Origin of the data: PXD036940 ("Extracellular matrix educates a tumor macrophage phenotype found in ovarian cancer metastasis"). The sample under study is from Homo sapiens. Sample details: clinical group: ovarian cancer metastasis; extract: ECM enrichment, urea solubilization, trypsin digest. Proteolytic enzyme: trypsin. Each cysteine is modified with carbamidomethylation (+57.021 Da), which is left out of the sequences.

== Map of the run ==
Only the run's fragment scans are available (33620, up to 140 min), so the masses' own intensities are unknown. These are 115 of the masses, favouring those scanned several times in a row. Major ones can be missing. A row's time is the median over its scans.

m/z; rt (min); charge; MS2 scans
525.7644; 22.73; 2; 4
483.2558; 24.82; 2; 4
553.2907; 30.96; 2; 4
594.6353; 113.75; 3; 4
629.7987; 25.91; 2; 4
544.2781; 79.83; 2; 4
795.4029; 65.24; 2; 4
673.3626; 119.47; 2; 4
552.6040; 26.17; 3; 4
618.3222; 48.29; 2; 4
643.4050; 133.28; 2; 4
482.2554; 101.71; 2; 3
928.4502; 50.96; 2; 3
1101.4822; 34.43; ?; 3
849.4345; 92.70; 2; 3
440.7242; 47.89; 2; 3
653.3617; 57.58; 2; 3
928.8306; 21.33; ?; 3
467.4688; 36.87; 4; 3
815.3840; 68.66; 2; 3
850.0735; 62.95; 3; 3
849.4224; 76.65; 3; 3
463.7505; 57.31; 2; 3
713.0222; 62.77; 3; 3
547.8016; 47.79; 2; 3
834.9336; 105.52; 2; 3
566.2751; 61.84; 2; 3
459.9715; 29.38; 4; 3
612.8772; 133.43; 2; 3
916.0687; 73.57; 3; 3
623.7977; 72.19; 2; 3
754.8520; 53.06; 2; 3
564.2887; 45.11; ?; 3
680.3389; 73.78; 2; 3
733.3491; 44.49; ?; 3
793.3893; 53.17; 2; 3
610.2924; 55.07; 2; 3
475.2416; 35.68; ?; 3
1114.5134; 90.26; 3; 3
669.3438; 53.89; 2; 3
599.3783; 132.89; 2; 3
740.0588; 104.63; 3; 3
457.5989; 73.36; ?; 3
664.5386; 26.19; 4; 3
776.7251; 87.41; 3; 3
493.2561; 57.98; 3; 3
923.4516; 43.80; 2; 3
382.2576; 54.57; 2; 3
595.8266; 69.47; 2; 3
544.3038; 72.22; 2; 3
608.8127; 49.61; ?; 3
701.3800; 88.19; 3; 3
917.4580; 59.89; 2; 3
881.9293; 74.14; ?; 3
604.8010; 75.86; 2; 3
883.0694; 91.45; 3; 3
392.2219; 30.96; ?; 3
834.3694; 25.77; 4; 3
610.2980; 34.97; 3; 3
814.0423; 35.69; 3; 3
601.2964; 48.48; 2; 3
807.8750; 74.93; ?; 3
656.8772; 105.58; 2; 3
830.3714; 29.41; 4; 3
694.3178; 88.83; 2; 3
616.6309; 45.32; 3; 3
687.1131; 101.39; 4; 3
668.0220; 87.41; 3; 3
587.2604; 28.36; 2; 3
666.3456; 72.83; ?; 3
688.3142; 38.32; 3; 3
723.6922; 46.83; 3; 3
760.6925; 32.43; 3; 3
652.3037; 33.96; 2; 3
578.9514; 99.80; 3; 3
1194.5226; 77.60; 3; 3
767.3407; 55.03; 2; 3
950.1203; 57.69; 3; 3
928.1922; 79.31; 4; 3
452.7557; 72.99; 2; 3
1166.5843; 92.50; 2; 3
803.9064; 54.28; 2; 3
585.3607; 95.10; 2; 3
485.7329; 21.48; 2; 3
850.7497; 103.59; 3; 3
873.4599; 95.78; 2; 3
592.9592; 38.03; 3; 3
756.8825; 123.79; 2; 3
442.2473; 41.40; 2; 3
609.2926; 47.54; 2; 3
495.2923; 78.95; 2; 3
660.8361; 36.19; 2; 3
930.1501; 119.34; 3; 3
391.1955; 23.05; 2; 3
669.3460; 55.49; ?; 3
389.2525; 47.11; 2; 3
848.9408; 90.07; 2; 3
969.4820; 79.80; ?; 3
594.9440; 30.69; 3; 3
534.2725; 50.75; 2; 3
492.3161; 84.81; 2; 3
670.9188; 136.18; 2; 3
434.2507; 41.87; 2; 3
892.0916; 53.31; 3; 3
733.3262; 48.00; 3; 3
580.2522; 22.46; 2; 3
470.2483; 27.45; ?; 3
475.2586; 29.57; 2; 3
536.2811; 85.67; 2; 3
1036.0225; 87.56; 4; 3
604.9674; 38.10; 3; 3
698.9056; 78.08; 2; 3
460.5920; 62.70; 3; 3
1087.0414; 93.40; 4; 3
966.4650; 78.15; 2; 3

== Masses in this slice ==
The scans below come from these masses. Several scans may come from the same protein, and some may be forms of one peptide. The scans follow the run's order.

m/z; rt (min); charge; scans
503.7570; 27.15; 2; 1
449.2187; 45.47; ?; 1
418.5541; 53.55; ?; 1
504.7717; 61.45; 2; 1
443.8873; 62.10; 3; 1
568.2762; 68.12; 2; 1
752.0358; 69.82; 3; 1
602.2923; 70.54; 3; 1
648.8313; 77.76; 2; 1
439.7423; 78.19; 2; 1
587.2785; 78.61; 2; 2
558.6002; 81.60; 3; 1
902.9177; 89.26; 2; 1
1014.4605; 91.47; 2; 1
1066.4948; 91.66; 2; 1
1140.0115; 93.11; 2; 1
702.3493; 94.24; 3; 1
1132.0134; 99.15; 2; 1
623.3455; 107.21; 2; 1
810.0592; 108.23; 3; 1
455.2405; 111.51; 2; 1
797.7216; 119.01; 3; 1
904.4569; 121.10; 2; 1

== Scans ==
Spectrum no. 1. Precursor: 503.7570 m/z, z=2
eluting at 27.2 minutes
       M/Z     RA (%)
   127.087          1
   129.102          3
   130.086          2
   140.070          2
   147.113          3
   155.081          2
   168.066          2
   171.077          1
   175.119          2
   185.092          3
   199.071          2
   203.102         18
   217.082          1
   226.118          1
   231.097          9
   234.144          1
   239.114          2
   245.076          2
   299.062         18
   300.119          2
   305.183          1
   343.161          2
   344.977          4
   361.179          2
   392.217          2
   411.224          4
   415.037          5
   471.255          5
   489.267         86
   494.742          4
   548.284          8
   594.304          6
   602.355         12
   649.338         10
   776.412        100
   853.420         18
Possible sequences:
1) TESSLPSASK [0.99]
Peaks accounted for:
| m/z | ion |
|---|---|
| 147.113 | y1 +K |
| 234.144 | y2 +S |
| 305.183 | y3 +A |
| 392.217 | y4 +S |
| 489.267 | y5 +P |
| 602.355 | y6 +L |
| 776.412 | y8 +SS |
| 231.097 | b2 +TE |
| 129.102 | y1-H2O |
| 130.086 | y1-NH3 |
| 471.255 | y5-H2O |
| 300.119 | b3-H2O |
| 203.102 | a2 |
| 185.092 | internal PS |
| 199.071 | internal ES-H2O |
| 217.082 | internal ES |
| 343.161 | internal PSAS |

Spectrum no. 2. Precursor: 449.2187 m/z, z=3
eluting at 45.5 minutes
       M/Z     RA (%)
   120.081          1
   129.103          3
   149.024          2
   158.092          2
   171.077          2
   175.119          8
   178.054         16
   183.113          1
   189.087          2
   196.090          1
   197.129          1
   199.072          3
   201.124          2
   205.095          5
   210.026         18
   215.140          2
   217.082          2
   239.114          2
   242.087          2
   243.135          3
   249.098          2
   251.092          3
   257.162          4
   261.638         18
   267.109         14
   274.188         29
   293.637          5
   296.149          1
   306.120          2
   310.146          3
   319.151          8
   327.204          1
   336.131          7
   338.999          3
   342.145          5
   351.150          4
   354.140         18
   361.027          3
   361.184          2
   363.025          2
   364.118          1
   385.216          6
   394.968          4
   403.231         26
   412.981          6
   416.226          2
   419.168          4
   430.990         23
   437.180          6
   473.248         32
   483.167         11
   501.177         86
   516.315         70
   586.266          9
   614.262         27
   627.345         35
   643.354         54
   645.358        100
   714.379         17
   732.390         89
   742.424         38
Possible sequences:
1) HESM[Oxidation]ISELEVR [0.99]
Peaks accounted for:
| m/z | ion |
|---|---|
| 175.119 | y1 +R |
| 274.188 | y2 +V |
| 403.231 | y3 +E |
| 516.315 | y4 +L |
| 645.358 | y5 +E |
| 732.390 | y6 +S |
| 267.109 | b2 +HE |
| 354.140 | b3 +S |
| 501.177 | b4 +M[Oxidation] |
| 251.092 | b4^2+ |
| 614.262 | b5 +I |
| 351.150 | b6^2+ +S |
| 586.266 | b10^2+ |
| 158.092 | y1-NH3 |
| 257.162 | y2-NH3 |
| 385.216 | y3-H2O |
| 627.345 | y5-H2O |
| 714.379 | y6-H2O |
| 249.098 | b2-H2O |
| 336.131 | b3-H2O |
| 437.180 | b4-CH4SO |
| 483.167 | b4-H2O |
| 242.087 | b4-H2O^2+ |
| 342.145 | b6-H2O^2+ |
| 239.114 | a2 |
| 183.113 | internal IS-H2O |
| 189.087 | internal ES-CO |
| 199.072 | internal ES-H2O |
| 201.124 | internal IS |
| 215.140 | internal EL-CO |
| 217.082 | internal ES |
| 243.135 | internal EL |
| 364.118 | internal ESM[Oxidation] |

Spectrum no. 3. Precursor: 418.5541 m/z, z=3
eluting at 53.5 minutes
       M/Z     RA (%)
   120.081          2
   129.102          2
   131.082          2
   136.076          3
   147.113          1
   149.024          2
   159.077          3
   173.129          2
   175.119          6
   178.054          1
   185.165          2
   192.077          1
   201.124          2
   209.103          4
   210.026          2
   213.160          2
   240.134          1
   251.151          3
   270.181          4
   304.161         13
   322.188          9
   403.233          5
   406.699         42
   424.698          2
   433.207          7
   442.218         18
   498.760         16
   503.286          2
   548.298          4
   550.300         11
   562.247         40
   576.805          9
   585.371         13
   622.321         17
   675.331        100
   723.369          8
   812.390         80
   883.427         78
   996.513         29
Possible sequences:
1) TGVLAHLEEER [0.99]
Peaks accounted for:
| m/z | ion |
|---|---|
| 175.119 | y1 +R |
| 304.161 | y2 +E |
| 433.207 | y3 +E |
| 562.247 | y4 +E |
| 675.331 | y5 +L |
| 812.390 | y6 +H |
| 406.699 | y6^2+ |
| 883.427 | y7 +A |
| 442.218 | y7^2+ |
| 996.513 | y8 +L |
| 498.760 | y8^2+ |
| 548.298 | y9^2+ +V |
| 576.805 | y10^2+ +G |
| 159.077 | b2 +TG |
| 240.134 | b3-H2O |
| 131.082 | a2 |
| 185.165 | internal VL-CO |
| 209.103 | internal AH |
| 213.160 | internal VL |
| 251.151 | internal HL |
| 270.181 | internal GVL |
| 322.188 | internal LAH |

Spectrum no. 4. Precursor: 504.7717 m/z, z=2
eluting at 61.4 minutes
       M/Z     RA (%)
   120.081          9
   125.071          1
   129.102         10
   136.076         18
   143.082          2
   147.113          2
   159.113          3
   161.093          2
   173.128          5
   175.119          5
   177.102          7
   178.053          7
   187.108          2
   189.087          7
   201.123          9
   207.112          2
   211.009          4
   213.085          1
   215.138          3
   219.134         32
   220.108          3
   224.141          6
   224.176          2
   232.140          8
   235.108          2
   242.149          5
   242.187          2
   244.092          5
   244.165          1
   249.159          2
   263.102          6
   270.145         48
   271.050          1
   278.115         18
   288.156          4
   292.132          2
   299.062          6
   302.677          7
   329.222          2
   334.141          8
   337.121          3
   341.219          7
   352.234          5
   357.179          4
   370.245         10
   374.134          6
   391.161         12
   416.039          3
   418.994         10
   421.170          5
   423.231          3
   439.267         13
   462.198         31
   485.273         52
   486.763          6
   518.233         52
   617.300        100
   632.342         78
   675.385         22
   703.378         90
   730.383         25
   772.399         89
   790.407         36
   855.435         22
Possible sequences:
1) KLQDFASTV [0.99]
Peaks accounted for:
| m/z | ion |
|---|---|
| 219.134 | y2 +TV |
| 242.187 | b2 +KL |
| 370.245 | b3 +Q |
| 485.273 | b4 +D |
| 632.342 | b5 +F |
| 703.378 | b6 +A |
| 790.407 | b7 +S |
| 201.123 | y2-H2O |
| 288.156 | y3-H2O |
| 224.176 | b2-H2O |
| 352.234 | b3-H2O |
| 772.399 | b7-H2O |
| 675.385 | a6 |
| 161.093 | internal ST-CO |
| 189.087 | internal ST |
| 235.108 | internal DF-CO |
| 242.149 | internal LQ |
| 244.092 | internal QD |
| 263.102 | internal DF |
| 334.141 | internal DFA |
| 357.179 | internal LQD |
| 391.161 | internal QDF |
| 421.170 | internal DFAS |
| 462.198 | internal QDFA |
| 120.081 | immonium F |

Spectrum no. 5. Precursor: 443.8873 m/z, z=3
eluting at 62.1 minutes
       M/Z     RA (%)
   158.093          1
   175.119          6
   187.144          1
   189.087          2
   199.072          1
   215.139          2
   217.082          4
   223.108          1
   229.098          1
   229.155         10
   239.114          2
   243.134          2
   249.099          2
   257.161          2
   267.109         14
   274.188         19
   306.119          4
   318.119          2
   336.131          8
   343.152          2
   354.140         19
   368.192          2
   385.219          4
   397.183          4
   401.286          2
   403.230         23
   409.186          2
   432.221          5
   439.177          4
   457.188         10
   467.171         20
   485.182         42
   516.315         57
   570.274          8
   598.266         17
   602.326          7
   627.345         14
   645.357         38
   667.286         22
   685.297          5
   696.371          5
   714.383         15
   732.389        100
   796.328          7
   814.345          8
Relative to scan 2, this peptide measures about 15.99 Da lighter. The peaks in common include that scan's b2, b3, y1, y2, y3, y4, y5 and y6. Shifted by that mass, divided by the ion's charge: scan 2's b4 to 485.182, b5 to 598.266, b6^2+ to 343.152.
Possible sequences:
1) HESMISELEVR [0.99]
Peaks accounted for:
| m/z | ion |
|---|---|
| 175.119 | y1 +R |
| 274.188 | y2 +V |
| 403.230 | y3 +E |
| 516.315 | y4 +L |
| 645.357 | y5 +E |
| 732.389 | y6 +S |
| 267.109 | b2 +HE |
| 354.140 | b3 +S |
| 485.182 | b4 +M |
| 598.266 | b5 +I |
| 685.297 | b6 +S |
| 343.152 | b6^2+ |
| 814.345 | b7 +E |
| 158.093 | y1-NH3 |
| 257.161 | y2-NH3 |
| 385.219 | y3-H2O |
| 627.345 | y5-H2O |
| 714.383 | y6-H2O |
| 249.099 | b2-H2O |
| 336.131 | b3-H2O |
| 467.171 | b4-H2O |
| 667.286 | b6-H2O |
| 796.328 | b7-H2O |
| 239.114 | a2 |
| 457.188 | a4 |
| 570.274 | a5 |
| 189.087 | internal ES-CO |
| 199.072 | internal ES-H2O |
| 215.139 | internal EL-CO |
| 217.082 | internal ES |
| 243.134 | internal EL |

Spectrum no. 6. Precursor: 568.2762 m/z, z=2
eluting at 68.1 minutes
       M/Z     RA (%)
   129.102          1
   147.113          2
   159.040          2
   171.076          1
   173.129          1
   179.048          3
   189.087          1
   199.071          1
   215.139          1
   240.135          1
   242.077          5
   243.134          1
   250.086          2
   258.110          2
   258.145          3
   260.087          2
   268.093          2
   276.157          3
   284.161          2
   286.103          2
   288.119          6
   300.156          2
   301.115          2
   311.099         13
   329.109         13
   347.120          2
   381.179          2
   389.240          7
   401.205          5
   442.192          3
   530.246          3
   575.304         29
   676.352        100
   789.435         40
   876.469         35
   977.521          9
Possible sequences:
1) [Carbamyl]-DTSITGELEK [0.85]
Peaks accounted for:
| m/z | ion |
|---|---|
| 147.113 | y1 +K |
| 276.157 | y2 +E |
| 389.240 | y3 +L |
| 575.304 | y5 +GE |
| 676.352 | y6 +T |
| 789.435 | y7 +I |
| 876.469 | y8 +S |
| 977.521 | y9 +T |
| 159.040 | b1 +[Carbamyl]-D |
| 260.087 | b2 +T |
| 347.120 | b3 +S |
| 129.102 | y1-H2O |
| 258.145 | y2-H2O |
| 242.077 | b2-H2O |
| 329.109 | b3-H2O |
| 442.192 | b4-H2O |
| 171.076 | internal TS-H2O |
| 189.087 | internal TS |
| 215.139 | internal IT |
| 243.134 | internal EL |
| 288.119 | internal TGE |
| 300.156 | internal GEL |
| 401.205 | internal ITGE |

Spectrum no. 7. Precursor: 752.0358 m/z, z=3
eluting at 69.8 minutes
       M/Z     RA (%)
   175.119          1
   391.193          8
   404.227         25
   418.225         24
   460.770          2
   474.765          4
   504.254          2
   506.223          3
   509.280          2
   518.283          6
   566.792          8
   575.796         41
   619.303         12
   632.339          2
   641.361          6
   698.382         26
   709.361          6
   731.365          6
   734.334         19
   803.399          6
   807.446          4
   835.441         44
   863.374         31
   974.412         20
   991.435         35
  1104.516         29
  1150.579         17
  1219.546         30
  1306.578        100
Possible sequences:
1) IRELEGHISDLQEDLDSER [0.99]
Peaks accounted for:
| m/z | ion |
|---|---|
| 175.119 | y1 +R |
| 391.193 | y3 +SE |
| 506.223 | y4 +D |
| 619.303 | y5 +L |
| 734.334 | y6 +D |
| 863.374 | y7 +E |
| 991.435 | y8 +Q |
| 1104.516 | y9 +L |
| 1219.546 | y10 +D |
| 1306.578 | y11 +S |
| 641.361 | b5 |
| 698.382 | b6 +G |
| 835.441 | b7 +H |
| 418.225 | b7^2+ |
| 474.765 | b8^2+ +I |
| 518.283 | b9^2+ +S |
| 1150.579 | b10 +D |
| 575.796 | b10^2+ |
| 632.339 | b11^2+ +L |
| 974.412 | y8-NH3 |
| 509.280 | b9-H2O^2+ |
| 566.792 | b10-H2O^2+ |
| 807.446 | a7 |

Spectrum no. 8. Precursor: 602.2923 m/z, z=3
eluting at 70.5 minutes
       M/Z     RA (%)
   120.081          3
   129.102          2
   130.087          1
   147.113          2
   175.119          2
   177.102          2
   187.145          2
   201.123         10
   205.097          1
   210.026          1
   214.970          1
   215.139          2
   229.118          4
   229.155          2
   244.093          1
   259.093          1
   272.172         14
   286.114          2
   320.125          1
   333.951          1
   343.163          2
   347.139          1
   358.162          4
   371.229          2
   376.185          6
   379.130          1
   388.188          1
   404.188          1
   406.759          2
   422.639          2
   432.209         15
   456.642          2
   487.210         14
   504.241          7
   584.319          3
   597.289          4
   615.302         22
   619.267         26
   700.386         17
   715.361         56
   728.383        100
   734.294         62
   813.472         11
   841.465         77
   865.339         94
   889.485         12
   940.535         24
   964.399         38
Possible sequences:
1) KLEDEILVMDDQNN[Deamidated]K [0.75]
2) KLEDEILVMDDQN[Deamidated]NK [0.20]
Peaks accounted for under the best match:
| m/z | ion |
|---|---|
| 147.113 | y1 +K |
| 376.185 | y3 +NN[Deamidated] |
| 504.241 | y4 +Q |
| 619.267 | y5 +D |
| 734.294 | y6 +D |
| 865.339 | y7 +M |
| 964.399 | y8 +V |
| 371.229 | b3 +KLE |
| 615.302 | b5 +DE |
| 728.383 | b6 +I |
| 841.465 | b7 +L |
| 940.535 | b8 +V |
| 129.102 | y1-H2O |
| 130.087 | y1-NH3 |
| 487.210 | y4-NH3 |
| 597.289 | b5-H2O |
| 700.386 | a6 |
| 813.472 | a7 |
| 244.093 | internal DQ |
| 358.162 | internal LED |

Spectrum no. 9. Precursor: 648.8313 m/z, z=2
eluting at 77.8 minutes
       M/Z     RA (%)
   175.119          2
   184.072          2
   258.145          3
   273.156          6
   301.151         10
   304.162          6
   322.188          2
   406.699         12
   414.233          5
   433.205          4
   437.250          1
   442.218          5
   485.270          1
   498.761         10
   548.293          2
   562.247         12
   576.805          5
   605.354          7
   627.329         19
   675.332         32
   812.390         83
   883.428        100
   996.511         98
Relative to scan 3, this peptide measures about 43.01 Da heavier. Shared peaks include that scan's y6, y6^2+, y7, y7^2+, y8, y8^2+, y9^2+ and y10^2+.
Possible sequences:
1) [Carbamyl]-TGVLAHLEEER [0.90]
Peaks accounted for:
| m/z | ion |
|---|---|
| 175.119 | y1 +R |
| 304.162 | y2 +E |
| 433.205 | y3 +E |
| 562.247 | y4 +E |
| 675.332 | y5 +L |
| 812.390 | y6 +H |
| 406.699 | y6^2+ |
| 883.428 | y7 +A |
| 442.218 | y7^2+ |
| 996.511 | y8 +L |
| 498.761 | y8^2+ |
| 548.293 | y9^2+ +V |
| 576.805 | y10^2+ +G |
| 301.151 | b3 +[Carbamyl]-TGV |
| 414.233 | b4 +L |
| 485.270 | b5 +A |
| 184.072 | b2-H2O |
| 273.156 | a3 |
| 322.188 | internal LAH |

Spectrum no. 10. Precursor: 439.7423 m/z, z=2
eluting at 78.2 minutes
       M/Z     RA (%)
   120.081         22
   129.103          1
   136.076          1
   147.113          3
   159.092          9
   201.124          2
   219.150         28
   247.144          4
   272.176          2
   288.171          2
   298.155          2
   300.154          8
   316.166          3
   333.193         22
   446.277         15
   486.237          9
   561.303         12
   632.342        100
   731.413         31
Possible sequences:
1) FVADLWK [0.99]
Peaks accounted for:
| m/z | ion |
|---|---|
| 147.113 | y1 +K |
| 333.193 | y2 +W |
| 446.277 | y3 +L |
| 561.303 | y4 +D |
| 632.342 | y5 +A |
| 731.413 | y6 +V |
| 247.144 | b2 +FV |
| 129.103 | y1-H2O |
| 316.166 | y2-NH3 |
| 219.150 | a2 |
| 300.154 | internal ADL |
| 486.237 | internal ADLW |
| 120.081 | immonium F |
| 159.092 | immonium W |

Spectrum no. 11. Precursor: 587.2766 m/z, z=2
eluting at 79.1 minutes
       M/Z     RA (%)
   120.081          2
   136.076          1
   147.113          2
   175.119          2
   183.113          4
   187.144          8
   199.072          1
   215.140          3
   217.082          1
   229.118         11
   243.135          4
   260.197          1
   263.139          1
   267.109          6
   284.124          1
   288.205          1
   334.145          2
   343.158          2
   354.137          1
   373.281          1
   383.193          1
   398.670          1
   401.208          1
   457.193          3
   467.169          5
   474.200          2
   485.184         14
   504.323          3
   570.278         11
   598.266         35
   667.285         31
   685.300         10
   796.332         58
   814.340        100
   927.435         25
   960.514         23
Against scan 5, this peptide measures about 156.10 Da lighter. Shared peaks include that scan's b2, b3, b4, b5, b6, b6^2+ and b7.
Possible sequences:
1) HESMISELEV [0.99]
Peaks accounted for:
| m/z | ion |
|---|---|
| 267.109 | b2 +HE |
| 354.137 | b3 +S |
| 485.184 | b4 +M |
| 598.266 | b5 +I |
| 685.300 | b6 +S |
| 343.158 | b6^2+ |
| 814.340 | b7 +E |
| 927.435 | b8 +L |
| 229.118 | y2-H2O |
| 467.169 | b4-H2O |
| 667.285 | b6-H2O |
| 334.145 | b6-H2O^2+ |
| 796.332 | b7-H2O |
| 398.670 | b7-H2O^2+ |
| 199.072 | internal ES-H2O |
| 215.140 | internal EL-CO |
| 217.082 | internal ES |
| 243.135 | internal EL |

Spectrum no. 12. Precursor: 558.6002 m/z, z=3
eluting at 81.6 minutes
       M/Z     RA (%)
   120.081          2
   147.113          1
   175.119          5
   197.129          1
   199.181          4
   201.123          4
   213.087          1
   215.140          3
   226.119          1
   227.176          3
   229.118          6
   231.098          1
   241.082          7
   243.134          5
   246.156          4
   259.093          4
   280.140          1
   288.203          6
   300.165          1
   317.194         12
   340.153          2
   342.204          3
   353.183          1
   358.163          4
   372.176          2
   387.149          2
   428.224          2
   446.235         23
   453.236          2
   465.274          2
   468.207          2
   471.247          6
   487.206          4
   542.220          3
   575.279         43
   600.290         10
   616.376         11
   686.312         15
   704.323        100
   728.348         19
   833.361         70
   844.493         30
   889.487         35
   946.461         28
Possible sequences:
1) LDLEEQLEEEEAAR [0.99]
Peaks accounted for:
| m/z | ion |
|---|---|
| 175.119 | y1 +R |
| 246.156 | y2 +A |
| 317.194 | y3 +A |
| 446.235 | y4 +E |
| 575.279 | y5 +E |
| 704.323 | y6 +E |
| 833.361 | y7 +E |
| 229.118 | b2 +LD |
| 342.204 | b3 +L |
| 471.247 | b4 +E |
| 600.290 | b5 +E |
| 728.348 | b6 +Q |
| 300.165 | y3-NH3 |
| 428.224 | y4-H2O |
| 686.312 | y6-H2O |
| 453.236 | b4-H2O |
| 201.123 | a2 |
| 215.140 | internal LE-CO |
| 231.098 | internal EE-CO |
| 241.082 | internal EE-H2O |
| 243.134 | internal LE |
| 259.093 | internal EE |
| 340.153 | internal DLE-H2O |
| 358.163 | internal DLE |
| 372.176 | internal LEE |
| 387.149 | internal EEQ |
| 487.206 | internal DLEE |

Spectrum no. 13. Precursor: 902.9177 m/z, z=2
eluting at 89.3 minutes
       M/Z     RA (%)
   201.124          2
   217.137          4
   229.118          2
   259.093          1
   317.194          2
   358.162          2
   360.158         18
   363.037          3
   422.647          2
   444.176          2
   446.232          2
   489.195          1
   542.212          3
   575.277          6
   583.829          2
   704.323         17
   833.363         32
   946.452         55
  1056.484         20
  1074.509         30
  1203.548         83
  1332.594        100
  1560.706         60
Against scan 12, this peptide measures about 131.04 Da heavier. The peaks in common include scan 12's y3, y4, y5, y6 and y7. Shifted by that mass: scan 12's b2 to 360.158 (b3 here).
Possible sequences:
1) MLDLEEQLEEEEAAR [0.99]
Peaks accounted for:
| m/z | ion |
|---|---|
| 317.194 | y3 +AAR |
| 446.232 | y4 +E |
| 575.277 | y5 +E |
| 704.323 | y6 +E |
| 833.363 | y7 +E |
| 946.452 | y8 +L |
| 1074.509 | y9 +Q |
| 1203.548 | y10 +E |
| 1332.594 | y11 +E |
| 1560.706 | y13 +DL |
| 360.158 | b3 +MLD |
| 1056.484 | y9-H2O |
| 217.137 | a2 |
| 201.124 | internal LD-CO |
| 229.118 | internal LD |
| 259.093 | internal EE |
| 358.162 | internal DLE |

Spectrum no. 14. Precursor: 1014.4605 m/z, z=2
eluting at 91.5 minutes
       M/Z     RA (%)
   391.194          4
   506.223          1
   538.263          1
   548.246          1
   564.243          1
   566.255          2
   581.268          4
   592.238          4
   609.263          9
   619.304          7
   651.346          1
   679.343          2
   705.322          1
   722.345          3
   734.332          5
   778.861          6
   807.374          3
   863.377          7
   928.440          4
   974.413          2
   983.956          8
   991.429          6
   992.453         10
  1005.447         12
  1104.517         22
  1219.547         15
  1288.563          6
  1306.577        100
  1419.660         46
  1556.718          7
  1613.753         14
Relative to scan 7, this peptide measures about 226.18 Da lighter. The peaks in common include scan 7's y4, y5, y6, y7, y8, y9, y10 and y11. Moved by the same mass: that scan's b7 to 609.263 (b5 here).
Possible sequences:
1) [Carbamyl]-ELEGHISDLQEDLDSER [0.90]
Peaks accounted for:
| m/z | ion |
|---|---|
| 391.194 | y3 +SER |
| 506.223 | y4 +D |
| 619.304 | y5 +L |
| 734.332 | y6 +D |
| 863.377 | y7 +E |
| 991.429 | y8 +Q |
| 1104.517 | y9 +L |
| 1219.547 | y10 +D |
| 1306.577 | y11 +S |
| 1419.660 | y12 +I |
| 1556.718 | y13 +H |
| 778.861 | y13^2+ |
| 1613.753 | y14 +G |
| 807.374 | y14^2+ |
| 928.440 | y16^2+ +LE |
| 609.263 | b5 |
| 722.345 | b6 +I |
| 974.413 | y8-NH3 |
| 1288.563 | y11-H2O |
| 581.268 | a5 |
| 1005.447 | parent-H2O^2+ |

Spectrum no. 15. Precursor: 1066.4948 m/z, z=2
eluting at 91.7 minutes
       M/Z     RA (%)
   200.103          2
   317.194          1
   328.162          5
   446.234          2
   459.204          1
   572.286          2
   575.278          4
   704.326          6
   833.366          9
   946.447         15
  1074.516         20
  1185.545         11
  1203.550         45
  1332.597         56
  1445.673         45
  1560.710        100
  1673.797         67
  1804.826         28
Relative to scan 13, this peptide measures about 327.15 Da heavier. Shared peaks include that scan's y5, y6, y7, y8, y9, y10, y11 and y13.
Possible sequences:
1) AQQMLDLEEQLEEEEAAR [0.99]
Peaks accounted for:
| m/z | ion |
|---|---|
| 317.194 | y3 +AAR |
| 446.234 | y4 +E |
| 575.278 | y5 +E |
| 704.326 | y6 +E |
| 833.366 | y7 +E |
| 946.447 | y8 +L |
| 1074.516 | y9 +Q |
| 1203.550 | y10 +E |
| 1332.597 | y11 +E |
| 1445.673 | y12 +L |
| 1560.710 | y13 +D |
| 1673.797 | y14 +L |
| 1804.826 | y15 +M |
| 200.103 | b2 +AQ |
| 328.162 | b3 +Q |
| 459.204 | b4 +M |
| 572.286 | b5 +L |
| 1185.545 | y10-H2O |

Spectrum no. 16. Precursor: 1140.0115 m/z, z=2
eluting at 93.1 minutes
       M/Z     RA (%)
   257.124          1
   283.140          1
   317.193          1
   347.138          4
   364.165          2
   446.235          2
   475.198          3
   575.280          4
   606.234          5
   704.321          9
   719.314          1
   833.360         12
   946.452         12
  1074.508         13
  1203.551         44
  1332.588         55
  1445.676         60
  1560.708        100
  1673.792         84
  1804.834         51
Compared with scan 15, this peptide measures about 147.03 Da heavier. Shared peaks include scan 15's y8, y9, y10, y11, y12, y13, y14 and y15. Moved by the same mass: that scan's b2 to 347.138 (b3 here), b3 to 475.198 (b4 here), b4 to 606.234 (b5 here), b5 to 719.314 (b6 here).
Possible sequences:
1) M[Oxidation]AQQMLDLEEQLEEEEAAR [0.99]
Peaks accounted for:
| m/z | ion |
|---|---|
| 317.193 | y3 +AAR |
| 446.235 | y4 +E |
| 575.280 | y5 +E |
| 704.321 | y6 +E |
| 833.360 | y7 +E |
| 946.452 | y8 +L |
| 1074.508 | y9 +Q |
| 1203.551 | y10 +E |
| 1332.588 | y11 +E |
| 1445.676 | y12 +L |
| 1560.708 | y13 +D |
| 1673.792 | y14 +L |
| 1804.834 | y15 +M |
| 347.138 | b3 +M[Oxidation]AQ |
| 475.198 | b4 +Q |
| 606.234 | b5 +M |
| 719.314 | b6 +L |
| 283.140 | b3-CH4SO |
| 257.124 | internal QQ |

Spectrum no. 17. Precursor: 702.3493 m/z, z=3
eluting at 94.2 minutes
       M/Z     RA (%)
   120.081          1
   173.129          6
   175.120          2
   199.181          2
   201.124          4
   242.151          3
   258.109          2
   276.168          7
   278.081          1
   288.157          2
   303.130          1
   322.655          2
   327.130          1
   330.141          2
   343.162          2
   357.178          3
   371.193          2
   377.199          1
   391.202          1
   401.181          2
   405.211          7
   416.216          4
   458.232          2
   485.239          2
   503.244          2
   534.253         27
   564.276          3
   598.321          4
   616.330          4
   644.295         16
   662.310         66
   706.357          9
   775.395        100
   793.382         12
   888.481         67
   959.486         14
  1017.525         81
Possible sequences:
1) SLSSQLQDTQELLQEETR [0.99]
Peaks accounted for:
| m/z | ion |
|---|---|
| 175.120 | y1 +R |
| 276.168 | y2 +T |
| 405.211 | y3 +E |
| 534.253 | y4 +E |
| 662.310 | y5 +Q |
| 775.395 | y6 +L |
| 888.481 | y7 +L |
| 1017.525 | y8 +E |
| 201.124 | b2 +SL |
| 288.157 | b3 +S |
| 503.244 | b5 +SQ |
| 616.330 | b6 +L |
| 644.295 | y5-H2O |
| 322.655 | y5-H2O^2+ |
| 357.178 | b4-H2O |
| 485.239 | b5-H2O |
| 598.321 | b6-H2O |
| 173.129 | a2 |
| 242.151 | internal QL |
| 258.109 | internal QE |
| 303.130 | internal SSQ |
| 371.193 | internal QEL |
| 416.216 | internal LSSQ |

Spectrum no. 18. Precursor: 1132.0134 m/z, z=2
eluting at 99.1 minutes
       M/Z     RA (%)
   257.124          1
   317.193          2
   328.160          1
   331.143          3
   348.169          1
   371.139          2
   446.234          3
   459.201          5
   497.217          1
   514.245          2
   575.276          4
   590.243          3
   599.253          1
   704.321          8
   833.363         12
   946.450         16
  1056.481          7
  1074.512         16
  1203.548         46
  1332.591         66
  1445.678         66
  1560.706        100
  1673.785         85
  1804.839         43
Relative to scan 16, the neutral mass is about 16.00 Da lighter. Shared peaks include that scan's y8, y9, y10, y11, y12, y13, y14 and y15. Moved by the same mass: that scan's b3 to 331.143, b4 to 459.201, b5 to 590.243.
Possible sequences:
1) MAQQMLDLEEQLEEEEAAR [0.99]
Peaks accounted for:
| m/z | ion |
|---|---|
| 317.193 | y3 +AAR |
| 446.234 | y4 +E |
| 575.276 | y5 +E |
| 704.321 | y6 +E |
| 833.363 | y7 +E |
| 946.450 | y8 +L |
| 1074.512 | y9 +Q |
| 1203.548 | y10 +E |
| 1332.591 | y11 +E |
| 1445.678 | y12 +L |
| 1560.706 | y13 +D |
| 1673.785 | y14 +L |
| 1804.839 | y15 +M |
| 331.143 | b3 +MAQ |
| 459.201 | b4 +Q |
| 590.243 | b5 +M |
| 257.124 | internal QQ |
| 328.160 | internal AQQ |

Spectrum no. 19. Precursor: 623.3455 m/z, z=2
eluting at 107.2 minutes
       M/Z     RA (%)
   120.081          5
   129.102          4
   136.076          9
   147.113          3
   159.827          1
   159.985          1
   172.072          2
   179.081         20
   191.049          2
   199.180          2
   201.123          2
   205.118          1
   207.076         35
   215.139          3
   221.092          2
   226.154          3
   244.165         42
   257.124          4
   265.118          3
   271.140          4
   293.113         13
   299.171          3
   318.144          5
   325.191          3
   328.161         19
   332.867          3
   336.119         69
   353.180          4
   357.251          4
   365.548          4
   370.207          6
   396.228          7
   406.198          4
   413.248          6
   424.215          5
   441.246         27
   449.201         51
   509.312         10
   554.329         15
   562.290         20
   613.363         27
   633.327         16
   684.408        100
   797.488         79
Possible sequences:
1) [Carbamyl]-YEILAANAIPK [0.90]
Peaks accounted for:
| m/z | ion |
|---|---|
| 147.113 | y1 +K |
| 244.165 | y2 +P |
| 357.251 | y3 +I |
| 613.363 | y6 +ANA |
| 684.408 | y7 +A |
| 797.488 | y8 +L |
| 207.076 | b1 +[Carbamyl]-Y |
| 336.119 | b2 +E |
| 449.201 | b3 +I |
| 562.290 | b4 +L |
| 633.327 | b5 +A |
| 129.102 | y1-H2O |
| 226.154 | y2-H2O |
| 179.081 | a1 |
| 257.124 | internal AAN |
| 299.171 | internal NAI |
| 328.161 | internal AANA |
| 370.207 | internal LAAN |
| 136.076 | immonium Y |

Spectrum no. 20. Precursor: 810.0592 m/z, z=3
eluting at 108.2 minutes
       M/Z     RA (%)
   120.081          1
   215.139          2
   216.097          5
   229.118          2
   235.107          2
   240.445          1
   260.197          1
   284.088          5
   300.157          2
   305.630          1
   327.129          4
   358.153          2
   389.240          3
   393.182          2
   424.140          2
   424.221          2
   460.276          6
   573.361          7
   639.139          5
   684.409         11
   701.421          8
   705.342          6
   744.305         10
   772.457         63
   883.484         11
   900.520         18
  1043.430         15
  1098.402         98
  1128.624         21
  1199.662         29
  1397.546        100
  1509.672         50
Possible sequences:
1) EGDASDFHEQIADLQAQIAELK [0.90]
Peaks accounted for:
| m/z | ion |
|---|---|
| 260.197 | y2 +LK |
| 389.240 | y3 +E |
| 460.276 | y4 +A |
| 573.361 | y5 +I |
| 701.421 | y6 +Q |
| 772.457 | y7 +A |
| 900.520 | y8 +Q |
| 1128.624 | y10 +DL |
| 1199.662 | y11 +A |
| 883.484 | y8-NH3 |
| 284.088 | b3-H2O |
| 1098.402 | b10-H2O |
| 229.118 | internal DL |
| 300.157 | internal IAD |
| 120.081 | immonium F |

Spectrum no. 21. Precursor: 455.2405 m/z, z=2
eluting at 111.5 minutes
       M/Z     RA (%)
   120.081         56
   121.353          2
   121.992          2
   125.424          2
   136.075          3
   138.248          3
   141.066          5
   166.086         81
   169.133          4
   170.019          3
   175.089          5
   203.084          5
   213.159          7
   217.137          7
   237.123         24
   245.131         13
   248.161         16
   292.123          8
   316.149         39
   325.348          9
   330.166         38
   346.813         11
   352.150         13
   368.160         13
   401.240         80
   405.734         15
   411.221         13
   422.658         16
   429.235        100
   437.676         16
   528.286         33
Possible sequences:
1) ITDVIMAF [0.98]
Peaks accounted for:
| m/z | ion |
|---|---|
| 166.086 | y1 +F |
| 237.123 | y2 +A |
| 368.160 | y3 +M |
| 330.166 | b3 +ITD |
| 429.235 | b4 +V |
| 411.221 | b4-H2O |
| 401.240 | a4 |
| 175.089 | internal MA-CO |
| 203.084 | internal MA |
| 213.159 | internal VI |
| 217.137 | internal IM-CO |
| 245.131 | internal IM |
| 316.149 | internal TDV |
| 120.081 | immonium F |

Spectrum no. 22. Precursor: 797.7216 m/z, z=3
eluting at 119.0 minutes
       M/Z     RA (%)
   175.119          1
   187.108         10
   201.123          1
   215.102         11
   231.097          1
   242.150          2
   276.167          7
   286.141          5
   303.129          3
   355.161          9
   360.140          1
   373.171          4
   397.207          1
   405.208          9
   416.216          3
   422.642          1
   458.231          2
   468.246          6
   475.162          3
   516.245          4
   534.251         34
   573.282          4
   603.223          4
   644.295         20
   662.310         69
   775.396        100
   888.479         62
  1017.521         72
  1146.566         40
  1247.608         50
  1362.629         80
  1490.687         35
Against scan 17, this peptide measures about 286.12 Da heavier. Shared peaks include that scan's y1, y2, y3, y4, y5, y6, y7 and y8.
Possible sequences:
1) DVASLSSQLQDTQ[Deamidated]ELLQEETR [0.98]
Peaks accounted for:
| m/z | ion |
|---|---|
| 175.119 | y1 +R |
| 276.167 | y2 +T |
| 405.208 | y3 +E |
| 534.251 | y4 +E |
| 662.310 | y5 +Q |
| 775.396 | y6 +L |
| 888.479 | y7 +L |
| 1017.521 | y8 +E |
| 1146.566 | y9 +Q[Deamidated] |
| 1247.608 | y10 +T |
| 1362.629 | y11 +D |
| 1490.687 | y12 +Q |
| 215.102 | b2 +DV |
| 286.141 | b3 +A |
| 373.171 | b4 +S |
| 573.282 | b6 +LS |
| 516.245 | y4-H2O |
| 644.295 | y5-H2O |
| 355.161 | b4-H2O |
| 468.246 | b5-H2O |
| 187.108 | a2 |
| 201.123 | internal SL |
| 231.097 | internal TQ[Deamidated] |
| 242.150 | internal QL |
| 303.129 | internal SSQ |
| 360.140 | internal TQ[Deamidated]E |
| 416.216 | internal LSSQ |

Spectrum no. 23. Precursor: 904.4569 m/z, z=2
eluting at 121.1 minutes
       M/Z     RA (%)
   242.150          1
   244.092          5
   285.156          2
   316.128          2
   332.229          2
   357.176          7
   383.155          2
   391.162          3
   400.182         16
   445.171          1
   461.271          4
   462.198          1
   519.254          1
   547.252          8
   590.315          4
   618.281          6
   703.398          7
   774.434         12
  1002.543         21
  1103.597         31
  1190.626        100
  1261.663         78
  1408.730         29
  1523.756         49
Possible sequences:
1) [Carbamyl]-LQDFASTVEALEEGKK [0.75]
Peaks accounted for:
| m/z | ion |
|---|---|
| 332.229 | y3 +GKK |
| 461.271 | y4 +E |
| 590.315 | y5 +E |
| 703.398 | y6 +L |
| 774.434 | y7 +A |
| 1002.543 | y9 +VE |
| 1103.597 | y10 +T |
| 1190.626 | y11 +S |
| 1261.663 | y12 +A |
| 1408.730 | y13 +F |
| 1523.756 | y14 +D |
| 285.156 | b2 +[Carbamyl]-LQ |
| 400.182 | b3 +D |
| 547.252 | b4 +F |
| 618.281 | b5 +A |
| 383.155 | b3-NH3 |
| 519.254 | a4 |
| 244.092 | internal QD |
| 391.162 | internal QDF |
| 462.198 | internal QDFA |

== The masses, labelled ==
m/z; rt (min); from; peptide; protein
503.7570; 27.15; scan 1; TESSLPSASK; MYH11
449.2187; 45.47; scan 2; HESM[Oxidation]ISELEVR; MYH11
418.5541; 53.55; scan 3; TGVLAHLEEER; MYH11
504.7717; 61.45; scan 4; KLQDFASTV; MYH11
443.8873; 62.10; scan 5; HESMISELEVR; MYH11
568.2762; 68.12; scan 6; [Carbamyl]-DTSITGELEK; MYH11
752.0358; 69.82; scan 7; IRELEGHISDLQEDLDSER; MYH11
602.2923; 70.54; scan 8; KLEDEILVMDDQNN[Deamidated]K (site uncertain); MYH11
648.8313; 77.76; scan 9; [Carbamyl]-TGVLAHLEEER; MYH11
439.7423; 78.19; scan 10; FVADLWK; MYH11
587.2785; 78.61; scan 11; HESMISELEV; MYH11
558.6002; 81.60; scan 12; LDLEEQLEEEEAAR; MYH11
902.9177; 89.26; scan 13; MLDLEEQLEEEEAAR; MYH11
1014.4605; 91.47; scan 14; [Carbamyl]-ELEGHISDLQEDLDSER; MYH11
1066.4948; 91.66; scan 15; AQQMLDLEEQLEEEEAAR; MYH11
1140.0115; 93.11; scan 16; M[Oxidation]AQQMLDLEEQLEEEEAAR; MYH11
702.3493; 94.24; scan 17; SLSSQLQDTQELLQEETR; MYH11
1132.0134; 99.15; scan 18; MAQQMLDLEEQLEEEEAAR; MYH11
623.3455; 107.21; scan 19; [Carbamyl]-YEILAANAIPK; MYH11
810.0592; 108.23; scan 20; EGDASDFHEQIADLQAQIAELK; MYH11
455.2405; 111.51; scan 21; ITDVIMAF; MYH11
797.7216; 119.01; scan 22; DVASLSSQLQDTQ[Deamidated]ELLQEETR; MYH11
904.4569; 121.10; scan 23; [Carbamyl]-LQDFASTVEALEEGKK (uncertain); MYH11, if the peptide is right

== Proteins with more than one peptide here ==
- Scans 1, 2, 3, 4, 5, 6, 7, 8, 9, 10, 11, 12, 13, 14, 15, 16, 17, 18, 19, 20, 21 and 22: 19 peptides of Myosin-11 (MYH11, P35749). These scans cover residues 207-216, 614-620, 635-644, 728-738, 772-782, 786-793, 948-966, 982-996, 1032-1042, 1061-1082, 1113-1131, 1309-1329 and 1379-1387 of its 1972 residues. Scan 23 may belong here too.